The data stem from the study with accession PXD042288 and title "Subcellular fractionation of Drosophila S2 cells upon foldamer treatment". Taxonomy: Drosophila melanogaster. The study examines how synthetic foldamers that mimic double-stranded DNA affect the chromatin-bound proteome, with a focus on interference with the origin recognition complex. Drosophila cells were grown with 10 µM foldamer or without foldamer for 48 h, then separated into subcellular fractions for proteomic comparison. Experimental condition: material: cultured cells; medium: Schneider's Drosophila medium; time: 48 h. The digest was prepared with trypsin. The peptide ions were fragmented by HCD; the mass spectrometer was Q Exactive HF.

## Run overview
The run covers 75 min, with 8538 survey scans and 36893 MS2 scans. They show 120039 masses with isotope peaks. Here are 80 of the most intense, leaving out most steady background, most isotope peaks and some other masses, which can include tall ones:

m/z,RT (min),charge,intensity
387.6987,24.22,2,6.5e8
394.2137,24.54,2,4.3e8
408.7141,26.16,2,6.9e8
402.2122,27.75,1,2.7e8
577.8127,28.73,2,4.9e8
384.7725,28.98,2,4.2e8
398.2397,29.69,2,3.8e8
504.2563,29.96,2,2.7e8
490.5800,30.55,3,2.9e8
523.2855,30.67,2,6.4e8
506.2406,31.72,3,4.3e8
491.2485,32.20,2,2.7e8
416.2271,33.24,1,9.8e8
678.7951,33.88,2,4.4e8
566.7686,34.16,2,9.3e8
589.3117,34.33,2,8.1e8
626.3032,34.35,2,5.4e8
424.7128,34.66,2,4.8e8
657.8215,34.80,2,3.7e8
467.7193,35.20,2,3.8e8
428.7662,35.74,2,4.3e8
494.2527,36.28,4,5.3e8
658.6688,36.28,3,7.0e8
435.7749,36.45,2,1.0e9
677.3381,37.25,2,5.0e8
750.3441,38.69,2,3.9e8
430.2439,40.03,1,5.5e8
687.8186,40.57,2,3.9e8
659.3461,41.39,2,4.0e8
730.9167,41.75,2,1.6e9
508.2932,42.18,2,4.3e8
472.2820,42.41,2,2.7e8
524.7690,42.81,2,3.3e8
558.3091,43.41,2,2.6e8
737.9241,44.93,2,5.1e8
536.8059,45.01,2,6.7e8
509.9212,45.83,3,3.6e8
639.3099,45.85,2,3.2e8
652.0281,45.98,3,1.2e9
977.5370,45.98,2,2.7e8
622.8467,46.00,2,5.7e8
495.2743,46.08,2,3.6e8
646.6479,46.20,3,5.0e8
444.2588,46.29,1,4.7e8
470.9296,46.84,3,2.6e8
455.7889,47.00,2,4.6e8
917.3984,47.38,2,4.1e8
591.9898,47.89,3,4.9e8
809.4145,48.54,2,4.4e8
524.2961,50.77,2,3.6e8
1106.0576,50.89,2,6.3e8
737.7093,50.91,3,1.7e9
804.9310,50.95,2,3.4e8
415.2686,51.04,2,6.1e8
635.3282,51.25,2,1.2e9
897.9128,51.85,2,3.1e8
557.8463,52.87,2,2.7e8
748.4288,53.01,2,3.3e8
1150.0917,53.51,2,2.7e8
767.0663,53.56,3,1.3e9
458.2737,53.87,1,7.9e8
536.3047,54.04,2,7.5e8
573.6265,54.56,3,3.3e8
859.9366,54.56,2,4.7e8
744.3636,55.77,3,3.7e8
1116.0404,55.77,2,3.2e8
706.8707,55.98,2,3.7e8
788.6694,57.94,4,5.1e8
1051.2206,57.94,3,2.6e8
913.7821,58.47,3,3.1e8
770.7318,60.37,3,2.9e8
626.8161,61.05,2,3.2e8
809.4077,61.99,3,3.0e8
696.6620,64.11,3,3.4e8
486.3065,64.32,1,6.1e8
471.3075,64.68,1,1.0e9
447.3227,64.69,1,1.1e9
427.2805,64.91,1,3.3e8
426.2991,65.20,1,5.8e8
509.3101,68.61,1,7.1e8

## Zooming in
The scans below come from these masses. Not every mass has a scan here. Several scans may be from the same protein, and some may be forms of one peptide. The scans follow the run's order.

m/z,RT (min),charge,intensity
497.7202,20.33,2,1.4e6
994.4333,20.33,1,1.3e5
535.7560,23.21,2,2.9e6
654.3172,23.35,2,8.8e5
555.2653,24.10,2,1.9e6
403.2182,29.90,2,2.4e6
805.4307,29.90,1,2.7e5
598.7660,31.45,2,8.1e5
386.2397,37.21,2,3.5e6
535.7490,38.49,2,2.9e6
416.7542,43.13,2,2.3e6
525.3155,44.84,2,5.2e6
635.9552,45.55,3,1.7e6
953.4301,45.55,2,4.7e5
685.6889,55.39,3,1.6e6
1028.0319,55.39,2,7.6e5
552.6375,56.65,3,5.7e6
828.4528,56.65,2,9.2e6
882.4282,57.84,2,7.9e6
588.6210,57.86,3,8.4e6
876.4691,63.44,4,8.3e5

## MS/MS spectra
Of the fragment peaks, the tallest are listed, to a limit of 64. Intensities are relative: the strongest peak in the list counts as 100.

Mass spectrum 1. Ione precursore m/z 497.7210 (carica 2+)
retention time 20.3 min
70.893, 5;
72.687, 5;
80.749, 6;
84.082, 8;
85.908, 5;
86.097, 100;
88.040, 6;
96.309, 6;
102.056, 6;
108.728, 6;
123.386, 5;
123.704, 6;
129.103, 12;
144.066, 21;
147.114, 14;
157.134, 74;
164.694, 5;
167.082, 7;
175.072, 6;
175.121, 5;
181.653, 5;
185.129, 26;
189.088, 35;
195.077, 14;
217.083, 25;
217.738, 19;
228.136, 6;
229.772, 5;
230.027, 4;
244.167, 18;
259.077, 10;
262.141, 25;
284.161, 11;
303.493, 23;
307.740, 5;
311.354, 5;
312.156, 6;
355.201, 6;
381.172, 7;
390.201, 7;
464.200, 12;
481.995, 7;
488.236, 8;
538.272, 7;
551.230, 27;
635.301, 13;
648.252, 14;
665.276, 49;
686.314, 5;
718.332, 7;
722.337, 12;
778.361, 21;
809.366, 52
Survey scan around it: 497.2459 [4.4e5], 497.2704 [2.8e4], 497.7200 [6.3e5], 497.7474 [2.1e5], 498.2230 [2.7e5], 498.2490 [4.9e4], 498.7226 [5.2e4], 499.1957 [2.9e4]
Likeliest peptide: DTINSSDDK (99%)
Identified fragments: 86.097 L/I immonium, 665.276 y6, 189.088 a2, 551.230 y5, 262.141 y2, 217.083 b2, 778.361 y7, 648.252 y6-NH3, 147.114 y1, 129.103 y1-H2O, 464.200 y4, 84.082 K-NH3 immonium, 381.172 y7-NH3 2+, 175.072 internal-SS, 228.136 internal-IN, 312.156 b3-H2O, 88.040 a1

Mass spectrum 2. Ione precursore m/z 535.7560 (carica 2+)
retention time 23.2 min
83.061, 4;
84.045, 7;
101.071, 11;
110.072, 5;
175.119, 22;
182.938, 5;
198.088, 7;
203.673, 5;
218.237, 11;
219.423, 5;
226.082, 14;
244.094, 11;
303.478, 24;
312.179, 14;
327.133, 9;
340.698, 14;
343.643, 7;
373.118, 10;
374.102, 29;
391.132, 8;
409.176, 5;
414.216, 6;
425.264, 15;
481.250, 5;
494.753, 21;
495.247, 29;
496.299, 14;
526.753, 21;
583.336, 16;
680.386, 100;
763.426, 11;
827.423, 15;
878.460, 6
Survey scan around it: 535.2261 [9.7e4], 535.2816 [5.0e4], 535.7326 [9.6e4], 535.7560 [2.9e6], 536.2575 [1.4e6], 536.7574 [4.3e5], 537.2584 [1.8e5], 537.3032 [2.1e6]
Likeliest peptide: QDM(+15.99)PSALHR (99%)
Identified fragments: 680.386 y6, 374.102 b3-NH3, 175.119 y1, 526.753 parent-H2O 2+, 583.336 y5, 827.423 y7, 425.264 y3, 496.299 y4, 312.179 y2, 226.082 b2-H2O, 340.698 y6 2+, 244.094 b2, 101.071 a1, 763.426 y7-CH4SO, 373.118 b3-H2O, 327.133 b3-CH4SO, 391.132 b3, 84.045 Q-NH3 immonium, 414.216 y7 2+, 110.072 H immonium

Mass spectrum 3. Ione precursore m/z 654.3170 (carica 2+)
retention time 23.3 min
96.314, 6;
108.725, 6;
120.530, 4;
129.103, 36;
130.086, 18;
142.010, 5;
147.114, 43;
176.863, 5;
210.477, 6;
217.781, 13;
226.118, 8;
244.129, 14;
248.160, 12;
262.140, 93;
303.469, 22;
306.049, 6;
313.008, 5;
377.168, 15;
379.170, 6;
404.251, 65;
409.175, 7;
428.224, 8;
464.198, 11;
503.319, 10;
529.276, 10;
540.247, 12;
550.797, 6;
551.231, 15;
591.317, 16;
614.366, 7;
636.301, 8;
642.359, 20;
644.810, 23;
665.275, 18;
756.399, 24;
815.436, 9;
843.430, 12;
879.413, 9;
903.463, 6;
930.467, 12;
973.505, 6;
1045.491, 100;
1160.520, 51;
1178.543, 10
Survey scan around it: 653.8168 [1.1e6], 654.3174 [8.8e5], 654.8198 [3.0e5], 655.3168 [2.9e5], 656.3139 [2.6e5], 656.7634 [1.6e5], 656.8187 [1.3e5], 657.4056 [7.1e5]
Likeliest peptide: VGRDTINSSDDK with an M+1 precursor (99%)
Identified fragments: 1045.491 b10, 262.140 y2, 1160.520 b11, 147.114 y1, 129.103 a2, 756.399 b7, 644.810 parent-H2O 2+, 642.359 b6, 665.275 y6, 130.086 y1-NH3, 551.231 y5, 377.168 y3, 244.129 y2-H2O, 843.430 b8, 930.467 b9, 464.198 y4, 529.276 b5, 815.436 a8, 879.413 y8, 428.224 b4, 614.366 a6

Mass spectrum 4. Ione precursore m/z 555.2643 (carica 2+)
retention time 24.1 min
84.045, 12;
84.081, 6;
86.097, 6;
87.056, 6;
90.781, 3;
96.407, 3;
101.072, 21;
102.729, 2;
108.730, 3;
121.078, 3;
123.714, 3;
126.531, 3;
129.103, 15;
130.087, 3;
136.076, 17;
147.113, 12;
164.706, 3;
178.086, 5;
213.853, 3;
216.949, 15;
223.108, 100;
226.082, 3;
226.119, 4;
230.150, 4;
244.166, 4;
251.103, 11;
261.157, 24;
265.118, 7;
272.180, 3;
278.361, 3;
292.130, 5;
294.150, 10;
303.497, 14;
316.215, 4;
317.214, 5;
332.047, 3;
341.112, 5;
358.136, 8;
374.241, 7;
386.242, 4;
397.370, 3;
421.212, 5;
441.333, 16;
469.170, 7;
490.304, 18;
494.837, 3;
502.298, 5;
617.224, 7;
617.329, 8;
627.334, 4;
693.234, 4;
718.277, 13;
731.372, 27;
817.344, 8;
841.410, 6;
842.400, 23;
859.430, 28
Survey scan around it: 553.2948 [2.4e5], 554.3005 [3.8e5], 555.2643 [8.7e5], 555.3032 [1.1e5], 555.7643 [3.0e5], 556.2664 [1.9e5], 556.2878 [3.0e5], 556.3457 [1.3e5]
Likeliest peptide: SYQNDQINK (99%)
Identified fragments: 223.108 a2, 859.430 y7, 731.372 y6, 261.157 y2, 842.400 y7-NH3, 101.072 Q immonium, 136.076 Y immonium, 129.103 y1-H2O, 718.277 b6-H2O, 147.113 y1, 84.045 Q-NH3 immonium, 251.103 b2, 617.329 y5, 358.136 internal-QND, 374.241 y3, 841.410 y7-H2O, 87.056 N immonium, 84.081 K-NH3 immonium, 86.097 L/I immonium, 502.298 y4, 292.130 internal-YQ, 421.212 y7-H2O 2+, 130.087 y1-NH3

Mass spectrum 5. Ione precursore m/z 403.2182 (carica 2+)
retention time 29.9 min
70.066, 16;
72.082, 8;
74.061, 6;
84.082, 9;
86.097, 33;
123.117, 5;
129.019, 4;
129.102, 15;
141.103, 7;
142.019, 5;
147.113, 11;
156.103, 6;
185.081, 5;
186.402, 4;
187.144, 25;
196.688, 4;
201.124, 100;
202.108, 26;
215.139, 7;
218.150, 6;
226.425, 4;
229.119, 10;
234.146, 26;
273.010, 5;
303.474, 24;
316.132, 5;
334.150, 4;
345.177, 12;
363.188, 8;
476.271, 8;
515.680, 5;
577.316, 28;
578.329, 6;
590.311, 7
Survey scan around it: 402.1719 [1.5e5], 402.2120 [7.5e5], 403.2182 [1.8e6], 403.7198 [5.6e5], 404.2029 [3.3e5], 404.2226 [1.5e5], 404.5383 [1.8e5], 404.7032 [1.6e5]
Likeliest peptide: DITIESK (99%)
Identified fragments: 201.124 a2, 86.097 L/I immonium, 577.316 y5, 234.146 y2, 187.144 internal-IT-CO, 129.102 y1-H2O, 345.177 y3-H2O, 147.113 y1, 229.119 b2, 84.082 K-NH3 immonium, 476.271 y4, 363.188 y3, 215.139 internal-IT, 74.061 T immonium

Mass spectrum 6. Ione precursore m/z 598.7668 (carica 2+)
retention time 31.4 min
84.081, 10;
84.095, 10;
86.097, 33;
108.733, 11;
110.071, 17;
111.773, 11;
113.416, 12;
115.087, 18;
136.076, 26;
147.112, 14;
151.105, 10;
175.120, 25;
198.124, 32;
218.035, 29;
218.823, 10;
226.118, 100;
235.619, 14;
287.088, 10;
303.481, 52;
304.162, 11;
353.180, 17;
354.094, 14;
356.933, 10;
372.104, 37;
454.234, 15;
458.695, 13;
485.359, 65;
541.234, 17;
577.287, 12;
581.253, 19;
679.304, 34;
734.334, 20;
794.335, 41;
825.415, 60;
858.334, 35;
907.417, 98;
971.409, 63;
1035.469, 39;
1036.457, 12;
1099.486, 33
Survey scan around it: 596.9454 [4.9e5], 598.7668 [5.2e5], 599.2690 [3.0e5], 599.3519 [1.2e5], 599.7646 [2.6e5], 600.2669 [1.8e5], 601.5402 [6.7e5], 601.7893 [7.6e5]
Likeliest peptide: PQLDM(+15.99)EYER (99%)
Identified fragments: 226.118 b2, 907.417 y7-CH4SO, 971.409 y7, 794.335 y6-CH4SO, 858.334 y6, 679.304 y5-CH4SO, 1099.486 y8, 86.097 L/I immonium, 198.124 a2, 136.076 Y immonium, 175.120 y1, 541.234 y8-H2O 2+, 454.234 b4, 304.162 y2

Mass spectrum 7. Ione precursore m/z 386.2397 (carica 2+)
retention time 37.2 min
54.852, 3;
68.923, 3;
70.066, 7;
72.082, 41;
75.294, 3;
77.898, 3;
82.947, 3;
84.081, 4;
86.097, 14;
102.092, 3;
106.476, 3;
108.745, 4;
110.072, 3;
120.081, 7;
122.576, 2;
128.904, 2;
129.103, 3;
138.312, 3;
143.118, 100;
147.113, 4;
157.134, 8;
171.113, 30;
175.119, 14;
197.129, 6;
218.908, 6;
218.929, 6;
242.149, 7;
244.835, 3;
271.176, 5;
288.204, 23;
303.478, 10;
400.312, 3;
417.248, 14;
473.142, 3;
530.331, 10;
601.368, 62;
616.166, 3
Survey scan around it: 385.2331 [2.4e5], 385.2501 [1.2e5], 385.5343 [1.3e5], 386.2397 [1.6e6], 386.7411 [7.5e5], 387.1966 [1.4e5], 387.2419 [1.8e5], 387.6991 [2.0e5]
Likeliest peptide: AVALELR (98%)
Identified fragments: 143.118 a2, 601.368 y5, 72.082 V immonium, 171.113 b2, 288.204 y2, 175.119 y1, 86.097 L/I immonium, 417.248 y3, 530.331 y4, 242.149 b3, 271.176 y2-NH3

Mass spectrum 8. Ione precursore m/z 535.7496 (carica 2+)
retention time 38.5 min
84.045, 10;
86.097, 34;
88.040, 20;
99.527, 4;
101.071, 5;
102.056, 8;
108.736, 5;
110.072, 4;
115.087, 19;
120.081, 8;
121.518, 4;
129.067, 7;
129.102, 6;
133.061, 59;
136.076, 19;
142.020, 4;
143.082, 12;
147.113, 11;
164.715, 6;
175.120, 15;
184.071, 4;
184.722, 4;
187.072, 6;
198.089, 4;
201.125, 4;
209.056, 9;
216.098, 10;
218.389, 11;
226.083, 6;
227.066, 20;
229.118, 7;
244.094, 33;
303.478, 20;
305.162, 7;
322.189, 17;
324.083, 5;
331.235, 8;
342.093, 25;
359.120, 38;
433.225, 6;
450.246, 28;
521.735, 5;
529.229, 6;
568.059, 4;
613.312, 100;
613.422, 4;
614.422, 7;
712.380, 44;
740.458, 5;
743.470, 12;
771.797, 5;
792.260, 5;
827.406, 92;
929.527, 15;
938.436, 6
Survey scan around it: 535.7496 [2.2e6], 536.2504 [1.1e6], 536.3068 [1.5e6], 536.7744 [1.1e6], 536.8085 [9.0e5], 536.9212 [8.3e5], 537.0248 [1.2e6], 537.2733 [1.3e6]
Likeliest peptide: DQDVYQFR (99%)
Identified fragments: 613.312 y4, 827.406 y6, 712.380 y5, 359.120 b3, 244.094 b2, 450.246 y3, 342.093 b3-NH3, 88.040 a1, 227.066 b2-NH3, 136.076 Y immonium, 322.189 y2, 175.120 y1, 216.098 a2, 84.045 Q-NH3 immonium, 120.081 F immonium, 305.162 y2-NH3, 226.083 b2-H2O, 938.436 y7-NH3, 433.225 y3-NH3, 101.071 Q immonium

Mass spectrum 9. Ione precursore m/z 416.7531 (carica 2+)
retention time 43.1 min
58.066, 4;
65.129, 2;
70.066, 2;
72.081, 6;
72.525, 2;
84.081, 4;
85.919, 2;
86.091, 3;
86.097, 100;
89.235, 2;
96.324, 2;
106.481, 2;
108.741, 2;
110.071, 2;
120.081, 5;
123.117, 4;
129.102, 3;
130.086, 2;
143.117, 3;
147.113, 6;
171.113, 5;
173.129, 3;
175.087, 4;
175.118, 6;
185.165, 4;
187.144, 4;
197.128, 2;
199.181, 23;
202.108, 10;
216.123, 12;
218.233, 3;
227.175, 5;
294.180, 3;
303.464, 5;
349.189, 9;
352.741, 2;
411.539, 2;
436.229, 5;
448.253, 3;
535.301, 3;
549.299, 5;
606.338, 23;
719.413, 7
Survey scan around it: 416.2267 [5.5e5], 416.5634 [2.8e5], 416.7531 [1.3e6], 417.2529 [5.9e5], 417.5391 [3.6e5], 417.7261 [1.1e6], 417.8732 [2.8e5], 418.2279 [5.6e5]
Likeliest peptide: LIAVNFR (65%); else something else (35%)
Identified fragments: 86.097 L/I immonium, 199.181 a2, 606.338 y5, 719.413 y6, 72.081 V immonium, 175.118 y1, 120.081 F immonium, 227.175 b2, 171.113 internal-AV, 436.229 y3, 143.117 internal-AV-CO, 535.301 y4

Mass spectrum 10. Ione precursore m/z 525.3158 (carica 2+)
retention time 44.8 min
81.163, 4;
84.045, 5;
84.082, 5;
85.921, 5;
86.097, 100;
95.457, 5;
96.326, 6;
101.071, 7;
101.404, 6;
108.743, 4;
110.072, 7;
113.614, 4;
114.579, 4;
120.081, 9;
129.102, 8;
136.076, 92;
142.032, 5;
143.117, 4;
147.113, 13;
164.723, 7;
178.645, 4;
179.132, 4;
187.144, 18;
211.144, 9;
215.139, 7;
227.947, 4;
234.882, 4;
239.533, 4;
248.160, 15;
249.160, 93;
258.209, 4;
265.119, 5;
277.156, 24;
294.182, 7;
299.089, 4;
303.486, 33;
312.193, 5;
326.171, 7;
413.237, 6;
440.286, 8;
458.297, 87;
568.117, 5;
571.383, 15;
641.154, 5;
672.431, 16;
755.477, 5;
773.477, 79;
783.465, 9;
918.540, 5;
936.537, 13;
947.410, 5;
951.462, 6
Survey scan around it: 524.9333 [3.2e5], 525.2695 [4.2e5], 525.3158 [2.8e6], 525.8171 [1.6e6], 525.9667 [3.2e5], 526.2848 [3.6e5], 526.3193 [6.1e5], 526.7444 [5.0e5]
Likeliest peptide: LYTTLPLTK (99%)
Identified fragments: 86.097 L/I immonium, 249.160 a2, 136.076 Y immonium, 458.297 y4, 773.477 y7, 277.156 b2, 187.144 internal-TL-CO, 672.431 y6, 571.383 y5, 248.160 y2, 936.537 y8, 147.113 y1, 211.144 internal-LP, 129.102 y1-H2O, 440.286 y4-H2O, 215.139 internal-TL, 294.182 internal-TLP-H2O, 413.237 internal-TTLP, 918.540 y8-H2O, 84.082 K-NH3 immonium, 312.193 internal-TLP, 265.119 internal-YT

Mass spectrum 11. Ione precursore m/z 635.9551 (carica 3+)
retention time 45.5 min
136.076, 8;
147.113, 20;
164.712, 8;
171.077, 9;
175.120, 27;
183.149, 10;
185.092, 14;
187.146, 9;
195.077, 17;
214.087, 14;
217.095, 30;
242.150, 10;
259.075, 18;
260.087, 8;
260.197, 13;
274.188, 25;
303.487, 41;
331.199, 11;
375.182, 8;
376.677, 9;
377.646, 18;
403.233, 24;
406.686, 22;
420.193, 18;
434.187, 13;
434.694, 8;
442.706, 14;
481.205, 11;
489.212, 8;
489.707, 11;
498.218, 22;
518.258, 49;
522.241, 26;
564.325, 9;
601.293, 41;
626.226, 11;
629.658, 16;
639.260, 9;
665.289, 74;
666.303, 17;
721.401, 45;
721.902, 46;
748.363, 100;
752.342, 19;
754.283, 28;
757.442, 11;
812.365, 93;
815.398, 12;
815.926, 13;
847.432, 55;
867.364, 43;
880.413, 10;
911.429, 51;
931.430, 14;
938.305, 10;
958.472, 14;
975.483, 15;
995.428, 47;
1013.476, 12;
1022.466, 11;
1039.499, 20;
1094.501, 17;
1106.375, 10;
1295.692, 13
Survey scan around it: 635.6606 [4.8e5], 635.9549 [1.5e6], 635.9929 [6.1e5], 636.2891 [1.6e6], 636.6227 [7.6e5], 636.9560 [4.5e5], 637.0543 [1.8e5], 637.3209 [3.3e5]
Likeliest peptide: DPM(+15.99)EHQLQVFM(+15.99)DEVR (99%)
Identified fragments: 748.363 y6-CH4SO, 812.365 y6, 665.289 y5, 847.432 y7-CH4SO, 911.429 y7, 518.258 y4, 995.428 b8, 867.364 b7, 601.293 y5-CH4SO, 754.283 b6, 175.120 y1, 522.241 internal-QVFM(+15.99), 274.188 y2, 403.233 y3, 498.218 b8 2+, 406.686 y6 2+, 1039.499 y8, 752.342 internal-PM(+15.99)EHQL, 377.646 b6 2+, 195.077 b2-H2O, 1094.501 b9, 185.092 a2, 931.430 b8-CH4SO, 434.187 b7 2+, 1022.466 y8-NH3, 489.707 b8-NH3 2+, 626.226 b5, 242.150 internal-QL, 639.260 internal-PM(+15.99)EHQ, 489.212 b8-H2O 2+

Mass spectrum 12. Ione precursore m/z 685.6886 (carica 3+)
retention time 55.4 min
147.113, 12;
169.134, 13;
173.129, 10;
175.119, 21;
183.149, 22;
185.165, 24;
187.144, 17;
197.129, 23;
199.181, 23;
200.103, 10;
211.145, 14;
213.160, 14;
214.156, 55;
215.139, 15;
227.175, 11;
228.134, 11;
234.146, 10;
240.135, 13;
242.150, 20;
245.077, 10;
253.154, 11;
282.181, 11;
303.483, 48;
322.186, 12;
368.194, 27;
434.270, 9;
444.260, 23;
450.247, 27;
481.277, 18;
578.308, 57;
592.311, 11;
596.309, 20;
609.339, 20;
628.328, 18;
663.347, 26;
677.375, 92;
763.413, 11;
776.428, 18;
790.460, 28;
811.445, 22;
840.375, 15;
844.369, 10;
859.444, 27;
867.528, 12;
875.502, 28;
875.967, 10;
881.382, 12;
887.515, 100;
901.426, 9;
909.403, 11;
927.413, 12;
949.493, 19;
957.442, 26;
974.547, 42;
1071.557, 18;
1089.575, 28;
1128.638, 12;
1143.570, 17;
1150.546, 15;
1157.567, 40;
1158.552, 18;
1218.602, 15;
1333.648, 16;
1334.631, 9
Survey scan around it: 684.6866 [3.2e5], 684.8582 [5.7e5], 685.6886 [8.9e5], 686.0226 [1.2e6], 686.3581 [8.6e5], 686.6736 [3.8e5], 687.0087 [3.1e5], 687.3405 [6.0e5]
Likeliest peptide: QIPAAQLDEDSPIVQQFR (99%)
Identified fragments: 887.515 y7, 677.375 y5, 578.308 y4, 214.156 a2, 974.547 y8, 1089.575 y9, 790.460 y6, 450.247 y3, 368.194 internal-PAAQ, 185.165 internal-IV-CO, 444.260 y7 2+, 183.149 internal-IP-CO, 175.119 y1, 609.339 b6, 242.150 b2, 596.309 internal-PAAQLD, 481.277 b5, 1071.557 y9-H2O, 1333.648 y11, 1150.546 b11-H2O, 1218.602 y10, 211.145 internal-IP, 213.160 internal-IV, 240.135 internal-PAA, 322.186 y2, 592.311 b6-NH3, 282.181 internal-IPA, 228.134 internal-VQ, 245.077 internal-DE, 200.103 internal-AQ
Likely also present: ELGPVVIPEVYR/2 at m/z 685.89, with 663.347 y5, 776.428 y6, 875.502 y7, 1128.638 y10

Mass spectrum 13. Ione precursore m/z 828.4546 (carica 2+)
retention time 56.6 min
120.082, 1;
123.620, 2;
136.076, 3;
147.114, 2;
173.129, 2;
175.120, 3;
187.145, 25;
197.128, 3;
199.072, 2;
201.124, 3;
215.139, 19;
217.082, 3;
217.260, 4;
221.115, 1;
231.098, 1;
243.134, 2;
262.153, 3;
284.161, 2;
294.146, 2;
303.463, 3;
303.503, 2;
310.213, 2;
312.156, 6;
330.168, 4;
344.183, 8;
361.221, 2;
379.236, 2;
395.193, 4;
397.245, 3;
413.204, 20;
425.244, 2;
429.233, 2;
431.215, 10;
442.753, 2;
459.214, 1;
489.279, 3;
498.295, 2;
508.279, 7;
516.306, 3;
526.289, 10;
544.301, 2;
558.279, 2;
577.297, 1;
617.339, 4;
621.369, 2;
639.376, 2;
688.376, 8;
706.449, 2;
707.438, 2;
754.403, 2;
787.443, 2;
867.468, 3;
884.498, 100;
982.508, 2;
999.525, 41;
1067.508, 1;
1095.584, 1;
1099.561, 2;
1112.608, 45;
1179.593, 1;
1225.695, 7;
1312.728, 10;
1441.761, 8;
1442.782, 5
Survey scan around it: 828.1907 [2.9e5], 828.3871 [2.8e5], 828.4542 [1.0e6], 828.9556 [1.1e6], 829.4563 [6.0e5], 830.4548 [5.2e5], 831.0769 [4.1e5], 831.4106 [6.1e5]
Likeliest peptide: TIESILDPVAQQVSR (99%)
Identified fragments: 884.498 y8, 1112.608 y10, 999.525 y9, 187.145 a2, 413.204 b4-H2O, 215.139 b2, 526.289 b5-H2O, 1312.728 y12, 431.215 b4, 1441.761 y13, 344.183 b3, 688.376 y6, 1225.695 y11, 312.156 internal-DPV, 330.168 internal-IES, 617.339 y5, 201.124 internal-SI, 262.153 y2, 516.306 a5, 489.279 y4, 867.468 y8-NH3, 175.120 y1, 217.082 internal-ES, 197.128 b2-H2O, 199.072 internal-ES-H2O, 544.301 b5, 982.508 y9-NH3, 787.443 y7, 173.129 internal-SI-CO, 442.753 y8 2+, 639.376 b6-H2O, 425.244 internal-LDPV, 361.221 y3, 754.403 b7-H2O, 429.233 internal-SILD, 243.134 internal-IE, 1095.584 y10-NH3

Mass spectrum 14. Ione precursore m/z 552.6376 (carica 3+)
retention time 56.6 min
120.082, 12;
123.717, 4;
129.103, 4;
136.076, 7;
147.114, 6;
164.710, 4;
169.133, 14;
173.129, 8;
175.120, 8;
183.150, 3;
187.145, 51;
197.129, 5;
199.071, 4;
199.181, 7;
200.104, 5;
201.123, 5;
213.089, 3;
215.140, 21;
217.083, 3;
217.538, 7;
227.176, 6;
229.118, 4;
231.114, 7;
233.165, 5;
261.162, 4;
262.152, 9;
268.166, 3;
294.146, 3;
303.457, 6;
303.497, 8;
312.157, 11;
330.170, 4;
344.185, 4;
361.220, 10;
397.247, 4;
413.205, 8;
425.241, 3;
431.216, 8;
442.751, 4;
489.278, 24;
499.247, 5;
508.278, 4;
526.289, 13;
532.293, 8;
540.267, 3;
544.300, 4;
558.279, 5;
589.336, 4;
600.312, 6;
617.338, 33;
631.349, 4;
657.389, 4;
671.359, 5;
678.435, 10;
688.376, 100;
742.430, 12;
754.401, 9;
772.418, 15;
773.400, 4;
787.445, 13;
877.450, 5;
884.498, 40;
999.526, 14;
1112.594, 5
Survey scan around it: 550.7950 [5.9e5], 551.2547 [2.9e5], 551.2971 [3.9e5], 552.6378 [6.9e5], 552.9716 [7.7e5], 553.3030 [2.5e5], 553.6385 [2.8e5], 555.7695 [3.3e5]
The same neutral mass as scan 13, in a different charge state and at about the same time. Recurring here: scan 13's y3, y4, y5, y6, y7, y8, y8 2+ and y9.
Likeliest peptide: TIESILDPVAQQVSR (99%)
Identified fragments: 688.376 y6, 187.145 a2, 884.498 y8, 617.338 y5, 489.278 y4, 215.140 b2, 772.418 b7, 999.526 y9, 787.445 y7, 526.289 b5-H2O, 312.157 internal-DPV, 361.220 y3, 754.401 b7-H2O, 262.152 y2, 173.129 internal-SI-CO, 413.205 b4-H2O, 175.120 y1, 431.216 b4, 199.181 internal-IL-CO, 600.312 y5-NH3, 227.176 internal-IL, 201.123 internal-SI, 200.104 internal-AQ, 197.129 b2-H2O, 229.118 internal-LD, 344.185 b3, 544.300 b5, 199.071 internal-ES-H2O, 442.751 y8 2+, 657.389 b6, 330.170 internal-IES, 425.241 internal-LDPV, 213.089 internal-DP, 217.083 internal-ES, 268.166 internal-PVA

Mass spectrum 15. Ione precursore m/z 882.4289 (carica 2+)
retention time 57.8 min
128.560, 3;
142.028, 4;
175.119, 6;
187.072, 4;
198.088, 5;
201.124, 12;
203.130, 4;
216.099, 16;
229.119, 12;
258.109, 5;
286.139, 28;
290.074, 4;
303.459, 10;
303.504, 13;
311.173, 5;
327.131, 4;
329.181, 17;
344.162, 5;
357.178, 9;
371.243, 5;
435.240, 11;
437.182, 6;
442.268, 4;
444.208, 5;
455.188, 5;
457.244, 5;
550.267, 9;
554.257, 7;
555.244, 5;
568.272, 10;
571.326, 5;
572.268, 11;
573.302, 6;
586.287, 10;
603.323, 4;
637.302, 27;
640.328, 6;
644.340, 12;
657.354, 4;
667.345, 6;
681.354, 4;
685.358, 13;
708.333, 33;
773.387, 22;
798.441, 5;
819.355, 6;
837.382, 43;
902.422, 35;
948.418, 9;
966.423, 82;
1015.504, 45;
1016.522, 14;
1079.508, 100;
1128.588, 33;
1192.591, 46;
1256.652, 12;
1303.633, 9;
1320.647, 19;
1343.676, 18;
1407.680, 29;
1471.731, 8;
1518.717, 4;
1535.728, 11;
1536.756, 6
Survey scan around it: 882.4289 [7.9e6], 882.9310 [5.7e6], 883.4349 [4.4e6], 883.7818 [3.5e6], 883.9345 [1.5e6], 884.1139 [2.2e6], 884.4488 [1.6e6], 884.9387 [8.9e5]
Likeliest peptide: VEGASQLLEEASDM(+15.99)LR (99%)
Identified fragments: 1079.508 y9, 966.423 y8, 1192.591 y10, 1015.504 y9-CH4SO, 837.382 y7, 902.422 y8-CH4SO, 1128.588 y10-CH4SO, 708.333 y6, 1407.680 y12, 286.139 b3, 637.302 y5, 1320.647 y11, 1343.676 y12-CH4SO, 329.181 a4, 216.099 internal-SQ, 685.358 b7, 201.124 a2, 229.119 b2, 1256.652 y11-CH4SO, 644.340 y6-CH4SO, 1535.728 y14, 572.268 b6, 435.240 y3, 948.418 y8-H2O, 1303.633 y11-NH3, 550.267 y4, 357.178 b4, 554.257 b6-H2O, 175.119 y1, 667.345 b7-H2O, 573.302 y5-CH4SO, 555.244 b6-NH3, 198.088 internal-SQ-H2O, 798.441 b8, 258.109 internal-EGA, 371.243 y3-CH4SO, 444.208 b5, 657.354 a7, 1518.717 y14-NH3, 187.072 internal-EG, 442.268 internal-SQLL

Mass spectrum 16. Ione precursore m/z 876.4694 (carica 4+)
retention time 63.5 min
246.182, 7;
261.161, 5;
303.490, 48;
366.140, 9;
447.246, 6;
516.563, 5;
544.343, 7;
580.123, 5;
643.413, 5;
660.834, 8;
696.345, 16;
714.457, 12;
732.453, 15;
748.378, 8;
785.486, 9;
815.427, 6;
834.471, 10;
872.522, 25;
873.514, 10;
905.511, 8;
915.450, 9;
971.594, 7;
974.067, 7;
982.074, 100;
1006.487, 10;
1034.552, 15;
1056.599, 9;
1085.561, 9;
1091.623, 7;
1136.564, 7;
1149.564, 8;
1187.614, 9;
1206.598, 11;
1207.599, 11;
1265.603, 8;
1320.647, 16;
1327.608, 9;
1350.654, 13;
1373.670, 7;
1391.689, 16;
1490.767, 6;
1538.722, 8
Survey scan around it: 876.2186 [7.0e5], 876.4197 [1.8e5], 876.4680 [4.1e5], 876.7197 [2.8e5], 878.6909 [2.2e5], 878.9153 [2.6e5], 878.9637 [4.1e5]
Likeliest peptide: LVILHEEAEDGNAM(+15.99)PDLSRPVQVVSAAVANLVK with an M+2 precursor (90%)
Identified fragments: 982.074 y19 2+, 872.522 y9, 696.345 b13 2+, 1391.689 b13, 1320.647 b12, 1034.552 b9, 714.457 y7, 1207.599 b22-NH3 2+, 1206.598 b11, 834.471 b7, 785.486 y8, 905.511 b8, 1538.722 b14, 1149.564 b10, 660.834 b12 2+, 544.343 y5, 1373.670 b13-H2O, 246.182 y2, 971.594 y10, 643.413 y6

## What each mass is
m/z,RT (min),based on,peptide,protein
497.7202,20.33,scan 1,DTINSSDDK,Vinc
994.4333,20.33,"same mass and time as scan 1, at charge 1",DTINSSDDK,Vinc
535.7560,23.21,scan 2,QDM(+15.99)PSALHR,Vinc
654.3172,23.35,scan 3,VGRDTINSSDDK with an M+1 precursor,Vinc
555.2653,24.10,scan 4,SYQNDQINK,eIF3l
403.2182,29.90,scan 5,DITIESK,Trax-RB
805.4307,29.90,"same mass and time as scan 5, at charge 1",DITIESK,Trax-RB
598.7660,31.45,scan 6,PQLDM(+15.99)EYER,eIF3l
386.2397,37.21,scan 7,AVALELR,Trax-RB
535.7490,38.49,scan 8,DQDVYQFR,Trax-RB
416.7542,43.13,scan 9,LIAVNFR (uncertain),"Trax-RB, if the peptide is right"
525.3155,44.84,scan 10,LYTTLPLTK,eIF3l
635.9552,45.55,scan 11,DPM(+15.99)EHQLQVFM(+15.99)DEVR,eIF3l
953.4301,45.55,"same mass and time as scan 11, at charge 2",DPM(+15.99)EHQLQVFM(+15.99)DEVR,eIF3l
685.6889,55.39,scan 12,QIPAAQLDEDSPIVQQFR,Trax-RB
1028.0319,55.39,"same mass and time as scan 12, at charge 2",QIPAAQLDEDSPIVQQFR,Trax-RB
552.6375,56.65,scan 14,TIESILDPVAQQVSR,Vinc
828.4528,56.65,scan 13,TIESILDPVAQQVSR,Vinc
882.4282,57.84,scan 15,VEGASQLLEEASDM(+15.99)LR,Vinc
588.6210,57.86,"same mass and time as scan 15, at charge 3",VEGASQLLEEASDM(+15.99)LR,Vinc
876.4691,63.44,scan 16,LVILHEEAEDGNAM(+15.99)PDLSRPVQVVSAAVANLVK with an M+2 precursor,Vinc

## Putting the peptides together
- Scans 1, 2, 3, 13, 14, 15 and 16: 6 peptides of Vinculin (Vinc, O46037). These scans cover residues 8-67 and 71-95 of its 961 residues.
- Scans 4, 6, 10 and 11: 4 peptides of Eukaryotic translation initiation factor 3 subunit L (eIF3l, Q9VTU4). These scans cover residues 23-31, 325-333, 410-424 and 438-446 of its 539 residues.
- Scans 5, 7, 8 and 12: 4 peptides of AT12926p (Trax-RB, D0IQD7). These scans cover residues 18-35, 57-63 and 100-114 of its 298 residues. Scan 9 may belong here too.